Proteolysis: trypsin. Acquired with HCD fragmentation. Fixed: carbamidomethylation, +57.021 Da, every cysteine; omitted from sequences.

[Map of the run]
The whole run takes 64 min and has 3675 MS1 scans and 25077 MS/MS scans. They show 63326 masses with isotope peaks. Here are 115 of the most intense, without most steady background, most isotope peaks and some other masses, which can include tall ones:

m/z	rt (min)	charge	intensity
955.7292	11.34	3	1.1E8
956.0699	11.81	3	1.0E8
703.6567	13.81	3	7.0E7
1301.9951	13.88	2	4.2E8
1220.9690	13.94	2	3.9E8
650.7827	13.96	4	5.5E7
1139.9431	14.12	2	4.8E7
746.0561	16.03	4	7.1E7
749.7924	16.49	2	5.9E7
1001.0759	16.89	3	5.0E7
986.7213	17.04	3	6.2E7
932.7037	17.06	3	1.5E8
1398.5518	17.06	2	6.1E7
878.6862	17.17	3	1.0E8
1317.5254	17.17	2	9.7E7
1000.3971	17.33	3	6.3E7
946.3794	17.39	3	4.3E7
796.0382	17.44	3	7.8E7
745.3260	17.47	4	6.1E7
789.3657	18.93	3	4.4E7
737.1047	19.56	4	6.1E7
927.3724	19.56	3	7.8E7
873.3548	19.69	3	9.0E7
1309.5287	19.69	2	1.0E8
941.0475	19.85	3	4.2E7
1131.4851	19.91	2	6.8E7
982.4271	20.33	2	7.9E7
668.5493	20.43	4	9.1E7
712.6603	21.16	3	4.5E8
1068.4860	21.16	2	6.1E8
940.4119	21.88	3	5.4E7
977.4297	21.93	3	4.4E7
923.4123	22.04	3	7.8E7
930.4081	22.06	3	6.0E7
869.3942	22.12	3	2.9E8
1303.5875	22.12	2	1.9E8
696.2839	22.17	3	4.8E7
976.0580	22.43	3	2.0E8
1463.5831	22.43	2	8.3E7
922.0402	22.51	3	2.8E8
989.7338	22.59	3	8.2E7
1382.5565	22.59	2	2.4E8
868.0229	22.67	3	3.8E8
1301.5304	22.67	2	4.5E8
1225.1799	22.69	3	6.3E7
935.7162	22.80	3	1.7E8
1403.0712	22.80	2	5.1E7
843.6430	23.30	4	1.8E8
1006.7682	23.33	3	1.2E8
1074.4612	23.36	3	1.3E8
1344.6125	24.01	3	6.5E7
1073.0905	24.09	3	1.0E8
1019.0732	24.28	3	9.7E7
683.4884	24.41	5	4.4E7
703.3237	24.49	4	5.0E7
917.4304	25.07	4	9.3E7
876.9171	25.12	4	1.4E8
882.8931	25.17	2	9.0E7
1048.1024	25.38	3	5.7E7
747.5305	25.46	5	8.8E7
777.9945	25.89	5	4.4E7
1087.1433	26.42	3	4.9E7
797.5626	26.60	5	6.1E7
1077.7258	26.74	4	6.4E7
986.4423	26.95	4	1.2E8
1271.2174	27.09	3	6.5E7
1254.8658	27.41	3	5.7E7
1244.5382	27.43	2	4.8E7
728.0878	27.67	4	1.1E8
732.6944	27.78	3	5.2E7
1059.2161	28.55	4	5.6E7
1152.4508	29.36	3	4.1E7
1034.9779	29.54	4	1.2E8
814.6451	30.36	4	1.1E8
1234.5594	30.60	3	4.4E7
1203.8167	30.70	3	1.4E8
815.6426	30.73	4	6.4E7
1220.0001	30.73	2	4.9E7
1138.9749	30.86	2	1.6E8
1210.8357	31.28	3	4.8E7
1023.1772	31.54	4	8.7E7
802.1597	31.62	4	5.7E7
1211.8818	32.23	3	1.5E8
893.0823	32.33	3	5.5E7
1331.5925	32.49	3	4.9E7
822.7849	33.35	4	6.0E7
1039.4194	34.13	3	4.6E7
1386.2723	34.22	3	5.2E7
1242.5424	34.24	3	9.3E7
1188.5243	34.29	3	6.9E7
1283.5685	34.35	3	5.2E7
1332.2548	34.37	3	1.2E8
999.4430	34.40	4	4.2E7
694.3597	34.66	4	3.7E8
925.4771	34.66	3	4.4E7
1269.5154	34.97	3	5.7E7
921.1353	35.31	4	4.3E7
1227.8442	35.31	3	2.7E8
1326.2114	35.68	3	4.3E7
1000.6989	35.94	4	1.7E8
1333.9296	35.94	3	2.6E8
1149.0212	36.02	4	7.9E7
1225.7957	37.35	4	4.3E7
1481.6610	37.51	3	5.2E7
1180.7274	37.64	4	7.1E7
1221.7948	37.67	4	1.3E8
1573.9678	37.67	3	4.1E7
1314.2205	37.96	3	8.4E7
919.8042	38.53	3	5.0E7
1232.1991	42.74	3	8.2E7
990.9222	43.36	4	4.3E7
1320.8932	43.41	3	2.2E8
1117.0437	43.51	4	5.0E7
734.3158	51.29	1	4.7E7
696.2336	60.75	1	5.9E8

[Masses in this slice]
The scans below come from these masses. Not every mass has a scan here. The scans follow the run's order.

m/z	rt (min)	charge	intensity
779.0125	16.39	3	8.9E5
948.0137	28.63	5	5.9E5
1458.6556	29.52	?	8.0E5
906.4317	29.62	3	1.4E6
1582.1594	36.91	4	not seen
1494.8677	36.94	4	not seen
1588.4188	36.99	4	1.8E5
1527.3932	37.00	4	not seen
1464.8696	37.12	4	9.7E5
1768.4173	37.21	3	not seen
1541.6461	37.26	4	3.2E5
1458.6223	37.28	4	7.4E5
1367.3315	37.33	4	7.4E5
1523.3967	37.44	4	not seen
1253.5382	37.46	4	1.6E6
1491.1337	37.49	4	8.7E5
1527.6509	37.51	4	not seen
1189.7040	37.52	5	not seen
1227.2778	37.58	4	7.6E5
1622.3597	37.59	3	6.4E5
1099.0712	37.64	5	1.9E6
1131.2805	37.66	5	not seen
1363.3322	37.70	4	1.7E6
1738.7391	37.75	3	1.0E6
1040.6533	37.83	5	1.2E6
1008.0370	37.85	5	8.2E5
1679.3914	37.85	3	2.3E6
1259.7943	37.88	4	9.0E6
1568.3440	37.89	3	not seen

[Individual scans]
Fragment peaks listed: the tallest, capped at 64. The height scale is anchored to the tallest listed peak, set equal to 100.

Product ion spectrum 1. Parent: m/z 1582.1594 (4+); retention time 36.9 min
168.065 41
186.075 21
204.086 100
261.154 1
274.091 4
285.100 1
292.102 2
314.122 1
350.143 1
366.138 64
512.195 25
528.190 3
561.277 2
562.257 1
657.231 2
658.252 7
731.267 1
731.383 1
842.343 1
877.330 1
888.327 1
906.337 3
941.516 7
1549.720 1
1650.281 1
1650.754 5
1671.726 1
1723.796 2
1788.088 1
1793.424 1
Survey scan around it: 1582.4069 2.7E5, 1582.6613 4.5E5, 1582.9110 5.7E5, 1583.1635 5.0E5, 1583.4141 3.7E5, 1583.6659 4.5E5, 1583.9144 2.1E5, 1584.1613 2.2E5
Peptide candidates: not identified

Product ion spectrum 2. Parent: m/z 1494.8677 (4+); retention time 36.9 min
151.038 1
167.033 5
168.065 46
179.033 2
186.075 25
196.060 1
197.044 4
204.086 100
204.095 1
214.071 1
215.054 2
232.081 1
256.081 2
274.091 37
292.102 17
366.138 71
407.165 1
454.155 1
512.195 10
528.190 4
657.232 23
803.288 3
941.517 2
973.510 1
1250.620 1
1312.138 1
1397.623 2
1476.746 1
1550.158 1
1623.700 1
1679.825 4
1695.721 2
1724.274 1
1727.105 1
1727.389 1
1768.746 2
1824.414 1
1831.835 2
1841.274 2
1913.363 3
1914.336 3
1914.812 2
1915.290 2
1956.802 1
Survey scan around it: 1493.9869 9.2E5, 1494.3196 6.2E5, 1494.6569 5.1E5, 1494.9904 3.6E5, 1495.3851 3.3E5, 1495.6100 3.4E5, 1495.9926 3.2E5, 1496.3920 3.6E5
Peptide candidates: none found

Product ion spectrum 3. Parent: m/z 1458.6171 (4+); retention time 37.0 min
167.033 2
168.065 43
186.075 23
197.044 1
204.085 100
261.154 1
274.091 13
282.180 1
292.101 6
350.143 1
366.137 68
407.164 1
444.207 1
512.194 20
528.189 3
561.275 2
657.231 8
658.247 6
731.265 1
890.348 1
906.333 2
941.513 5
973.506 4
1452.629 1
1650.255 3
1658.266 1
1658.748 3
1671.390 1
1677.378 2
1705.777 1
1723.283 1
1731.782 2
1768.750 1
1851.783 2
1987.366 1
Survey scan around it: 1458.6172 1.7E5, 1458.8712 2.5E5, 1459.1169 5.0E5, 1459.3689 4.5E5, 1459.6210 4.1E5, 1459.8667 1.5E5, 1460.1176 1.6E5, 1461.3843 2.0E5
Peptide candidates: no peptide assigned

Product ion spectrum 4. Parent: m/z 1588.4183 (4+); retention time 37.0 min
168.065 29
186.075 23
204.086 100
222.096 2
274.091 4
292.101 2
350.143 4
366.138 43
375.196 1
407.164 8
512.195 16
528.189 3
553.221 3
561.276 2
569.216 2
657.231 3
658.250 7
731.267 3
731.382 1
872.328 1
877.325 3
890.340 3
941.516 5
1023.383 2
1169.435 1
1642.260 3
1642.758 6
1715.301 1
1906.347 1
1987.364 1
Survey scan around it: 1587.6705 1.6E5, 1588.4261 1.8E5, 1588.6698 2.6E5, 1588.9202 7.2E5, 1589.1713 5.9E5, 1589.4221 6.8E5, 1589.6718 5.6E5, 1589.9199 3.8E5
Peptide candidates: unknown

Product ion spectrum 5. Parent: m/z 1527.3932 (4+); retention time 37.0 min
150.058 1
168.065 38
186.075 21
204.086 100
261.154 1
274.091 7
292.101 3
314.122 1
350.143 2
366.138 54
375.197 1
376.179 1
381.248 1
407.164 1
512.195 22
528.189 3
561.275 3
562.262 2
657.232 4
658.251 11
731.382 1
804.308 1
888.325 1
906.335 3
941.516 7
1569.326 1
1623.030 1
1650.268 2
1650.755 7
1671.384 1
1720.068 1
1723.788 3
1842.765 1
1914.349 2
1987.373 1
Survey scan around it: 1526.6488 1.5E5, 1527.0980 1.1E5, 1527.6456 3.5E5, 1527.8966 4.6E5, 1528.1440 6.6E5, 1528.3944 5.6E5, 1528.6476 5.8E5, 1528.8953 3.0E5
Peptide candidates: no peptide assigned

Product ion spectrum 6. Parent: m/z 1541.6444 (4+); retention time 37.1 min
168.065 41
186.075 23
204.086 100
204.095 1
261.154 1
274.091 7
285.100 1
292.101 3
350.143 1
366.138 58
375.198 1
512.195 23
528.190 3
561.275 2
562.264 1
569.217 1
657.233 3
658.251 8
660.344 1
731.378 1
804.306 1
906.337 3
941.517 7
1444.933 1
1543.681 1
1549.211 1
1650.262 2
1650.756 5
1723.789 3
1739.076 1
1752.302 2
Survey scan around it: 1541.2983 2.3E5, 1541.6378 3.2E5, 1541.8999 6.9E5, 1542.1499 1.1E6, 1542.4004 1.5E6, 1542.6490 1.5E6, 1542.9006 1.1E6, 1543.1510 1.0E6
Peptide candidates: unidentified

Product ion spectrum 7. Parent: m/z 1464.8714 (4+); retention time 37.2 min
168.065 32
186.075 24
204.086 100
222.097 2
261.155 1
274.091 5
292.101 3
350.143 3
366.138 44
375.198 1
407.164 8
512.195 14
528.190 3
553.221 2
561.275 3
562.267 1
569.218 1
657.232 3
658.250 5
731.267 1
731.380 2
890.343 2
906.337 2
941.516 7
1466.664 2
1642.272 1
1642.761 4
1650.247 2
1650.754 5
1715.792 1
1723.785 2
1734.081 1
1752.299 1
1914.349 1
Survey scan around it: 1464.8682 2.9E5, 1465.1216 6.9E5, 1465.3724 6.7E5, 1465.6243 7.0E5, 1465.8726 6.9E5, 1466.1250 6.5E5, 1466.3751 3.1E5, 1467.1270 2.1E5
Peptide candidates: no peptide assigned

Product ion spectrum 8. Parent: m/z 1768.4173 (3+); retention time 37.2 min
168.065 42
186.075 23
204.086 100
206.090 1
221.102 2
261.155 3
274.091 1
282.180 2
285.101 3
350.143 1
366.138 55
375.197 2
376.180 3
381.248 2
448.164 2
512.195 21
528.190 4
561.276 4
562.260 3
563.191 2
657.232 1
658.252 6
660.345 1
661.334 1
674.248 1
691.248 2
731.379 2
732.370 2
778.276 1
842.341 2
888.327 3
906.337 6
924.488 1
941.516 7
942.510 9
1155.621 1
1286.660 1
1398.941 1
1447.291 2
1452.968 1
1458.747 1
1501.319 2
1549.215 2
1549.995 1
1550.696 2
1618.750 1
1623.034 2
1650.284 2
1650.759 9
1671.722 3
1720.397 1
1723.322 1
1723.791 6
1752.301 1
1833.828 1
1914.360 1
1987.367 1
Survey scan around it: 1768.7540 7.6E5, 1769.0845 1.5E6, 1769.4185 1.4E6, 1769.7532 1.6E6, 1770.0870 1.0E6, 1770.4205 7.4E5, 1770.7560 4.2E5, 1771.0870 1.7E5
Peptide candidates: none found

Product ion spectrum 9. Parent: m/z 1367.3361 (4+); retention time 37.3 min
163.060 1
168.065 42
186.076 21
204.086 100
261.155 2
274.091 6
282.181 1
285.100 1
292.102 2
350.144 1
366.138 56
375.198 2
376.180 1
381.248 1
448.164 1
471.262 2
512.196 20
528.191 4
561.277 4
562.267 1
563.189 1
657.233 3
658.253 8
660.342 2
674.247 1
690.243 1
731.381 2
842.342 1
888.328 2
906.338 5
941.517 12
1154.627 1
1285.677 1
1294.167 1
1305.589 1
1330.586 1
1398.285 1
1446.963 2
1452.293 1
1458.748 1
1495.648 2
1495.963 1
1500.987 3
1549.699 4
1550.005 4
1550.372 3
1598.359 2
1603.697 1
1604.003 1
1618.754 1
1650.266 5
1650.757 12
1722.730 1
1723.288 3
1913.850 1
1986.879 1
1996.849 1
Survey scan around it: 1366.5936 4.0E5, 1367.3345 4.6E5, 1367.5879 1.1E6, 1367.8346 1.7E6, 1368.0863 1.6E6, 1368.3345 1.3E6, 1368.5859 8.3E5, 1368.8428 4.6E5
Peptide candidates:
* M(ox)HYDQSQPPYYNVTAMNVPIAVWNGGK, glycosylated (about 2368 Da of glycan, composition uncertain), taking the precursor as the M+2 isotope peak (confidence 0.90)
Peak assignments:
168.07,HexNAc-2H2O oxonium
186.08,HexNAc-H2O oxonium
204.09,HexNAc oxonium
261.16,y3
274.09,NeuAc-H2O oxonium
282.18,int(PIA)
285.10,b2
292.10,NeuAc oxonium
366.14,HexHexNAc oxonium
375.20,y4
381.25,int(VPIA)
448.16,b3
471.26,y9(2+)
512.20,HexHexNAcFuc oxonium
528.19,Hex2HexNAc oxonium
561.28,y5
563.19,b4
657.23,HexHexNAcNeuAc oxonium
660.34,y6
731.38,y7
842.34,b7-CH4SO
888.33,b7-H2O
906.34,b7
941.52,y9
1154.63,y11
1285.68,y12
1650.27,Y1(2+)
1650.76,Y1(2+) isotope
1722.73,b14-H2O
1723.29,Y1+Fuc(2+)
1913.85,Y4(2+)

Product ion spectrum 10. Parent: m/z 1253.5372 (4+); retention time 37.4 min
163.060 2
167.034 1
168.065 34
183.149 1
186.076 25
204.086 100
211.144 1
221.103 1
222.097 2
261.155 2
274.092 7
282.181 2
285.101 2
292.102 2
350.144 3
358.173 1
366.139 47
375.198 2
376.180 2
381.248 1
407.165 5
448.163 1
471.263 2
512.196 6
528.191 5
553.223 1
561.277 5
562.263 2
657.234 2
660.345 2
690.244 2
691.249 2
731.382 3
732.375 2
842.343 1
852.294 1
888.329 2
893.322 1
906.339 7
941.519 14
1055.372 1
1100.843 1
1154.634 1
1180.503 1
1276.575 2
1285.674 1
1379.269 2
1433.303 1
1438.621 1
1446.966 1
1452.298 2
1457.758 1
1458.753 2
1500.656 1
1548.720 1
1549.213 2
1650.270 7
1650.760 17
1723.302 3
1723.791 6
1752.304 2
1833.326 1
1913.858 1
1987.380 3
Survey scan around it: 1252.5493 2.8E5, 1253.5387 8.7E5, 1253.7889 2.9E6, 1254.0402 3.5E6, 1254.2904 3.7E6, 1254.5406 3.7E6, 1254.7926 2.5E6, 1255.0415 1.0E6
Peptide candidates:
* M(ox)HYDQSQPPYYNVTAMNVPIAVWNGGK with an N-glycan of about 1915 Da, composition not settled (confidence 0.90)
Peak assignments:
168.07,HexNAc-2H2O oxonium
183.15,int(PI-CO)
186.08,HexNAc-H2O oxonium
204.09,HexNAc oxonium
211.14,int(PI)
221.10,b2-CH4SO
261.16,y3
282.18,int(PIA)
285.10,b2
358.17,y4-NH3
366.14,HexHexNAc oxonium
375.20,y4
381.25,int(VPIA)
448.16,b3
471.26,y9(2+)
512.20,HexHexNAcFuc oxonium
528.19,Hex2HexNAc oxonium
561.28,y5
660.35,y6
691.25,b5
731.38,y7
842.34,b7-CH4SO
888.33,b7-H2O
906.34,b7
941.52,y9
1154.63,y11
1285.67,y12
1457.76,y14
1458.75,y14 isotope
1548.72,Y0(2+)
1549.21,Y0(2+) isotope
1650.27,Y1(2+)
1650.76,Y1(2+) isotope
1913.86,Y4(2+)

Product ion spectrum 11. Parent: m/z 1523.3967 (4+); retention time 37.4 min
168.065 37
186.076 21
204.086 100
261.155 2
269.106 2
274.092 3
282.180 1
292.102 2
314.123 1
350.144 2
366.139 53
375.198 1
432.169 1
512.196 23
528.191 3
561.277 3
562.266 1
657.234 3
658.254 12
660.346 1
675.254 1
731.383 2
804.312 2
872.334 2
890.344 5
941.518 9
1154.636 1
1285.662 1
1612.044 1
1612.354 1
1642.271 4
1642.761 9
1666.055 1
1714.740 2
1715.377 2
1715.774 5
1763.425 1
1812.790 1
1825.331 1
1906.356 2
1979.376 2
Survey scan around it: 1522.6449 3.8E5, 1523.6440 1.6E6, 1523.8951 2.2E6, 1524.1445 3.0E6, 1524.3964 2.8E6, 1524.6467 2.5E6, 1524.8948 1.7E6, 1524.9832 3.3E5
Peptide candidates: not identified

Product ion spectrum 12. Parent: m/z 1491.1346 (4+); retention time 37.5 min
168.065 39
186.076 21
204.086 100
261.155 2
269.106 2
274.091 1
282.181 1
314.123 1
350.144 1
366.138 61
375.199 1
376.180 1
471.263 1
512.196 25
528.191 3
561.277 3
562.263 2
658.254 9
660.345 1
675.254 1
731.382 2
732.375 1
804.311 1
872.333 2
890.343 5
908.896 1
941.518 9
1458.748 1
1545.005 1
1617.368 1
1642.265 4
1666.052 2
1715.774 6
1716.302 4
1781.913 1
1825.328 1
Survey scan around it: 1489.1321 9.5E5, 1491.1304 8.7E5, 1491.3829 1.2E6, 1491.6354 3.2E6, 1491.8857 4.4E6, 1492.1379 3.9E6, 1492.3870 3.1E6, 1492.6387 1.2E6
Peptide candidates: not identified

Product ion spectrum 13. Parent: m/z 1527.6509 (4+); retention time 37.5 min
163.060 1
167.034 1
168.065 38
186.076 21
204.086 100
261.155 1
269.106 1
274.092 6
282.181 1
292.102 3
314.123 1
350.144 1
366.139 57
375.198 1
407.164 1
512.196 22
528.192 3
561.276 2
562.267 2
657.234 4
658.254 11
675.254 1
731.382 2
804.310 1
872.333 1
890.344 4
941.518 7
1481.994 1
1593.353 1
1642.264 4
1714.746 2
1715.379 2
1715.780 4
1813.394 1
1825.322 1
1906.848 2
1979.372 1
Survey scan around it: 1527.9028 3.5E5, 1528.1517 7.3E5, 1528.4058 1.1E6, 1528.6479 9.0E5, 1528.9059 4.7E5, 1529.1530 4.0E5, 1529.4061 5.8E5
Peptide candidates: unknown

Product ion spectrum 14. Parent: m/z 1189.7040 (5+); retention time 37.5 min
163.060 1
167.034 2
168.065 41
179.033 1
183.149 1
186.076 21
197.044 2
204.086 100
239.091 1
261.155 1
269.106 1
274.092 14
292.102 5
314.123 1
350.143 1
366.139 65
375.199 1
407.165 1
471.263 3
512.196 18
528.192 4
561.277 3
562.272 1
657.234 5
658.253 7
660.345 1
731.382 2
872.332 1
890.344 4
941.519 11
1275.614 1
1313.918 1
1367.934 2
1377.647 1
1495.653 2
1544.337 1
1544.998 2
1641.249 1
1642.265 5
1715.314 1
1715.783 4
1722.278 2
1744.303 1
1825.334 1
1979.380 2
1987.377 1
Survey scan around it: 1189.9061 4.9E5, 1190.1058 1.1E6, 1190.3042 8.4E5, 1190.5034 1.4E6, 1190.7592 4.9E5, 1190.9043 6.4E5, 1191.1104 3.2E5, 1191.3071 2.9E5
Peptide candidates: not identified

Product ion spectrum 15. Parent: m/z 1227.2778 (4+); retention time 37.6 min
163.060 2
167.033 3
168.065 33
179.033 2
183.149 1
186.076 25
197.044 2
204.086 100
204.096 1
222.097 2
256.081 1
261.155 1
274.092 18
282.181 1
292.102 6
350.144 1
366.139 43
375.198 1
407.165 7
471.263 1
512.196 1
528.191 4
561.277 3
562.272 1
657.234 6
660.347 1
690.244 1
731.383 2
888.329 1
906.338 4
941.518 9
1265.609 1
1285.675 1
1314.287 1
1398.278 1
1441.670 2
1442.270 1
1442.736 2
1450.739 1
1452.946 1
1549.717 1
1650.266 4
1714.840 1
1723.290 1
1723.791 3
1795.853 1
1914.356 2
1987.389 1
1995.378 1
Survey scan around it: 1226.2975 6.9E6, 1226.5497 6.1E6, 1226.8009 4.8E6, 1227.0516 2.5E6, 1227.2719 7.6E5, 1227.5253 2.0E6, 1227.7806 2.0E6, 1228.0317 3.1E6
Peptide candidates:
* M(ox)HYDQSQPPYYNVTAMNVPIAVWNGGK plus an N-glycan near 1810 Da; its composition is open (confidence 0.90)
Peak assignments:
168.07,HexNAc-2H2O oxonium
186.08,HexNAc-H2O oxonium
204.09,HexNAc oxonium
261.16,y3
282.18,int(PIA)
366.14,HexHexNAc oxonium
375.20,y4
471.26,y9(2+)
512.20,HexHexNAcFuc oxonium
528.19,Hex2HexNAc oxonium
561.28,y5
660.35,y6
731.38,y7
888.33,b7-H2O
906.34,b7
941.52,y9
1285.68,y12
1650.27,Y1(2+)
1723.29,Y1+Fuc(2+)
1723.79,Y1+Fuc(2+) isotope

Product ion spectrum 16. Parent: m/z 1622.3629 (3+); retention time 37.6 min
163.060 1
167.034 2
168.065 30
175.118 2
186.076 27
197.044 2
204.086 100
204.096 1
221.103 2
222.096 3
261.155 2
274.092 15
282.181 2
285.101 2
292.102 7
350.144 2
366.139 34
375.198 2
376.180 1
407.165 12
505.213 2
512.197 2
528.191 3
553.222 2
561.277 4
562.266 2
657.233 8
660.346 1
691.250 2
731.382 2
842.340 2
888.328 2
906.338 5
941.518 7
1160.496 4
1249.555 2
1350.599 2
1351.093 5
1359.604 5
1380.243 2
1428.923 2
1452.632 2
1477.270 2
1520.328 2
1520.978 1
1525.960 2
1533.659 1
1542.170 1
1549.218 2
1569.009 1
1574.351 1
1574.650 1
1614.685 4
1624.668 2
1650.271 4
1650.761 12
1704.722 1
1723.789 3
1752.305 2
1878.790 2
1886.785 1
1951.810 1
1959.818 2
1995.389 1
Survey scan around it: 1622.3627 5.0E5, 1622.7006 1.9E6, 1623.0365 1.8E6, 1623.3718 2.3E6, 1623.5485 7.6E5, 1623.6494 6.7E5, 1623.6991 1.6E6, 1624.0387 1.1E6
Peptide candidates: unidentified

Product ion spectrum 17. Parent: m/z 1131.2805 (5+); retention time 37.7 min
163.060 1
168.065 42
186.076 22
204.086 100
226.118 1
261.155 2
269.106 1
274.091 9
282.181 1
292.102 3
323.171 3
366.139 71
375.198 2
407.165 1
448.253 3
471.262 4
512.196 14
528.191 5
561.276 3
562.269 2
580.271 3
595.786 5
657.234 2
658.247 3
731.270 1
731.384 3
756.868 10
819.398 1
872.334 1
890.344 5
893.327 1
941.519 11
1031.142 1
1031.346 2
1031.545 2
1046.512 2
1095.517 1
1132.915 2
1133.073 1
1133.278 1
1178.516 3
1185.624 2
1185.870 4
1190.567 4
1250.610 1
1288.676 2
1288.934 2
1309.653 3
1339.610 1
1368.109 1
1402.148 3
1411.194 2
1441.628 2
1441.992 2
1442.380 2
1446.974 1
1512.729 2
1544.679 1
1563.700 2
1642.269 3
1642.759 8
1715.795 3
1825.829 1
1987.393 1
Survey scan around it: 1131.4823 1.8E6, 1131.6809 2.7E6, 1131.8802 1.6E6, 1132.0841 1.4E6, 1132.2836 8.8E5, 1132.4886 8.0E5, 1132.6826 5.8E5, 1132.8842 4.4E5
Peptide candidates: unknown

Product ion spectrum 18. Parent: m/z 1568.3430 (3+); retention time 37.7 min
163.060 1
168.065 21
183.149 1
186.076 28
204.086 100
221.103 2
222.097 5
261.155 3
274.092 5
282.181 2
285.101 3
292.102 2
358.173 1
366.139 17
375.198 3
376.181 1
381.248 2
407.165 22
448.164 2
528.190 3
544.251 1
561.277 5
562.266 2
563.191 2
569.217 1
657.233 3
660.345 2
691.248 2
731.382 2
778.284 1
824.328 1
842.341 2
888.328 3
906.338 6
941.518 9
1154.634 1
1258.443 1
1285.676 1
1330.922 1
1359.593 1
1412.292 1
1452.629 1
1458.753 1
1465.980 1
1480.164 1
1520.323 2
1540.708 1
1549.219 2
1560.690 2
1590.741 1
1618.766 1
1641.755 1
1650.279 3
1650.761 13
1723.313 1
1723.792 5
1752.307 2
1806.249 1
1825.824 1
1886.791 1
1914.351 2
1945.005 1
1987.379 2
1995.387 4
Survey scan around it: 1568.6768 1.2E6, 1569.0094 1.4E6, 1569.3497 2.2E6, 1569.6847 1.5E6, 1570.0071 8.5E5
Peptide candidates: no confident match

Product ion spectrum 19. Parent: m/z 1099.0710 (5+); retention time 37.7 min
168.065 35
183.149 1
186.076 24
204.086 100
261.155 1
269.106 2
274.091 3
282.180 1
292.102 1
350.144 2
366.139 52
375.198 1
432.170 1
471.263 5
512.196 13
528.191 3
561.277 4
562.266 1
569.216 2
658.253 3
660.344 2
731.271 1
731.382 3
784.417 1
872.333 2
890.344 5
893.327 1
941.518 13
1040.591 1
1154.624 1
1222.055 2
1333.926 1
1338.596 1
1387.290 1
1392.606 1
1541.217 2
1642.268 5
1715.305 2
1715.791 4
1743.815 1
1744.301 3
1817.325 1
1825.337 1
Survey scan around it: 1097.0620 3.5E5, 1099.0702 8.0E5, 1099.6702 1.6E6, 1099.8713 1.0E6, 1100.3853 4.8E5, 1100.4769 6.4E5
Peptide candidates: unknown

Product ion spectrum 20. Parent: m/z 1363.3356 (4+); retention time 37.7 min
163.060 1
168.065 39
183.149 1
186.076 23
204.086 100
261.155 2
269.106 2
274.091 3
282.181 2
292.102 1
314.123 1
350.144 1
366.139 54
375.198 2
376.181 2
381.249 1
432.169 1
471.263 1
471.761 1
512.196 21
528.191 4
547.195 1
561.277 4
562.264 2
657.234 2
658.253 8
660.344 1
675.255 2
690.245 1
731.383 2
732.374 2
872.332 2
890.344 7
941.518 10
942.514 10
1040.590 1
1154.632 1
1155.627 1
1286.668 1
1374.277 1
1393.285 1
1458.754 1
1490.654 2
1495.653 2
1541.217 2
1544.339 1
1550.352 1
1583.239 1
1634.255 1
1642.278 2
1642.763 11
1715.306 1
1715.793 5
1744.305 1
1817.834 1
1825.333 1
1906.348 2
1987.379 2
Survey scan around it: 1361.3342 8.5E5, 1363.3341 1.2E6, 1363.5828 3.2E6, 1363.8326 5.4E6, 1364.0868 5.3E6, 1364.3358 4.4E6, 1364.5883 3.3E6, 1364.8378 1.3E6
Peptide candidates: none found

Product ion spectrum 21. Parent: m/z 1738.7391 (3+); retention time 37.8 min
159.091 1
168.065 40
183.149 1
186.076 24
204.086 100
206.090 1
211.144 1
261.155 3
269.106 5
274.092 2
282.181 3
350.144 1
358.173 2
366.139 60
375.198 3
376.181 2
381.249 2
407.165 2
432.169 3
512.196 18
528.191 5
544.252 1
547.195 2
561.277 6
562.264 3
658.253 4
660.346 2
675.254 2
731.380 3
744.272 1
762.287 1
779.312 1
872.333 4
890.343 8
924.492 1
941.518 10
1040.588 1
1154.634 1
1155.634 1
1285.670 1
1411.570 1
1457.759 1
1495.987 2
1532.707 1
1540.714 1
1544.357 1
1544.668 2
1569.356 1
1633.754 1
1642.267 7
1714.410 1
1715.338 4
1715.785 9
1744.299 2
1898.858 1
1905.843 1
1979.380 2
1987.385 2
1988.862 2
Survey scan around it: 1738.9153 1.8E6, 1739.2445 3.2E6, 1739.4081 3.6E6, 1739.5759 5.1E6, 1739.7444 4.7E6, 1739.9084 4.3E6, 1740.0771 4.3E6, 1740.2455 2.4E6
Peptide candidates:
* MHYDQSQPPYYN(HexNAc5Hex6Fuc1)VTAMNVPIAVWNGGK (confidence 0.90)
Peak assignments:
159.09,W immonium
168.07,HexNAc-2H2O oxonium
183.15,int(PI-CO)
186.08,HexNAc-H2O oxonium
204.09,HexNAc oxonium
211.14,int(PI)
261.16,y3
269.11,b2
282.18,int(PIA)
358.17,y4-NH3
366.14,HexHexNAc oxonium
375.20,y4
381.25,int(VPIA)
432.17,b3
512.20,HexHexNAcFuc oxonium
528.19,Hex2HexNAc oxonium
544.25,y5-NH3
547.20,b4
561.28,y5
660.35,y6
675.25,b5
731.38,y7
744.27,b6-H2O
762.29,b6
872.33,b7-H2O
890.34,b7
924.49,y9-NH3
941.52,y9
1040.59,y10
1154.63,y11
1155.63,y11 isotope
1285.67,y12
1457.76,y14
1540.71,Y0(2+)
1642.27,Y1(2+)
1905.84,Y4(2+)

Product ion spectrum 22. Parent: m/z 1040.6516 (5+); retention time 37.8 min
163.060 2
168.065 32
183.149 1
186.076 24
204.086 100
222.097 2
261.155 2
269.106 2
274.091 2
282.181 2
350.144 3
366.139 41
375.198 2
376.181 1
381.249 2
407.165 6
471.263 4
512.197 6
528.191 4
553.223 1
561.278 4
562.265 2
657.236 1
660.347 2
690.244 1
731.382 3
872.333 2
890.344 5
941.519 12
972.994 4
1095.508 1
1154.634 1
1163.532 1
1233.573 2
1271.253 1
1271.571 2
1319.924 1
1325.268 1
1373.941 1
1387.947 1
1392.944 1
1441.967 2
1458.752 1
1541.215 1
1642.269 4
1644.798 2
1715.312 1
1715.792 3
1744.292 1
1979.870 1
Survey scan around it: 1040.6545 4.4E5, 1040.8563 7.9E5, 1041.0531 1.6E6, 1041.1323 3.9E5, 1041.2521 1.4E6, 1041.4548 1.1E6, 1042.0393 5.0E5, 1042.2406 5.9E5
Peptide candidates: unidentified

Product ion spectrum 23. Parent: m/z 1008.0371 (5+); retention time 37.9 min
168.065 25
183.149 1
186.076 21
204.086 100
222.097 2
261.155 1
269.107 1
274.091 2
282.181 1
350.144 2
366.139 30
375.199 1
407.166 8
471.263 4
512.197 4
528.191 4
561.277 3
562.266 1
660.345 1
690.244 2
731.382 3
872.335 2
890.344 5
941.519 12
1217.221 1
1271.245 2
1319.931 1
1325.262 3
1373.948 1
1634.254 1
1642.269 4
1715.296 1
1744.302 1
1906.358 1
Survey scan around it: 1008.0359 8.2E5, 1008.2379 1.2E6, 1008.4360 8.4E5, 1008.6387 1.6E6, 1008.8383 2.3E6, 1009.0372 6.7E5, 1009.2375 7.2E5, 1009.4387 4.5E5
Peptide candidates:
* MHYDQSQPPYYNVTAMNVPIAVWNGGK with an N-glycan of about 1956 Da, composition not settled (confidence 0.90)
Peak assignments:
168.07,HexNAc-2H2O oxonium
186.08,HexNAc-H2O oxonium
204.09,HexNAc oxonium
261.16,y3
269.11,b2
282.18,int(PIA)
366.14,HexHexNAc oxonium
375.20,y4
471.26,y9(2+)
512.20,HexHexNAcFuc oxonium
528.19,Hex2HexNAc oxonium
561.28,y5
660.35,y6
731.38,y7
872.34,b7-H2O
890.34,b7
941.52,y9
1642.27,Y1(2+)
1715.30,Y1+Fuc(2+)

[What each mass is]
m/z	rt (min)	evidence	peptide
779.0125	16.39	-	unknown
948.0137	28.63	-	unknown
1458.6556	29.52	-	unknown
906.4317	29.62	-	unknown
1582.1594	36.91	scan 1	unknown
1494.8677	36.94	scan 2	unknown
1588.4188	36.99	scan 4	unknown
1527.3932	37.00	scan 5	unknown
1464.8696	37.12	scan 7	unknown
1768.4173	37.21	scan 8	unknown
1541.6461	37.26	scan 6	unknown
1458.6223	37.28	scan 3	unknown
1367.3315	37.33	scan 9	M(ox)HYDQSQPPYYNVTAMNVPIAVWNGGK plus an N-glycan near 2368 Da; its composition is open, taking the precursor as the M+2 isotope peak
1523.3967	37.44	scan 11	unknown
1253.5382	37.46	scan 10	M(ox)HYDQSQPPYYNVTAMNVPIAVWNGGK carrying about 1915 Da of N-glycan of unsettled composition
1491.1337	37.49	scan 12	unknown
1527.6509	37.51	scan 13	unknown
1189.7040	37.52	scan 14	unknown
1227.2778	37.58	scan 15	M(ox)HYDQSQPPYYNVTAMNVPIAVWNGGK, glycosylated (about 1810 Da of glycan, composition uncertain)
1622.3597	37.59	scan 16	unknown
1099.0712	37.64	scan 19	unknown
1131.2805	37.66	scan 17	unknown
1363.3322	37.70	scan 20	unknown
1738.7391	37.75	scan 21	MHYDQSQPPYYN(HexNAc5Hex6Fuc1)VTAMNVPIAVWNGGK
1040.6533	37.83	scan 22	unknown
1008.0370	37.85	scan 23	MHYDQSQPPYYNVTAMNVPIAVWNGGK, glycosylated (about 1956 Da of glycan, composition uncertain)
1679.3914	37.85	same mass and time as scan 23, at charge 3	MHYDQSQPPYYNVTAMNVPIAVWNGGK plus an N-glycan near 1956 Da; its composition is open
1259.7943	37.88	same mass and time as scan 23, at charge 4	MHYDQSQPPYYNVTAMNVPIAVWNGGK carrying about 1956 Da of N-glycan of unsettled composition
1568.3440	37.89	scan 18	unknown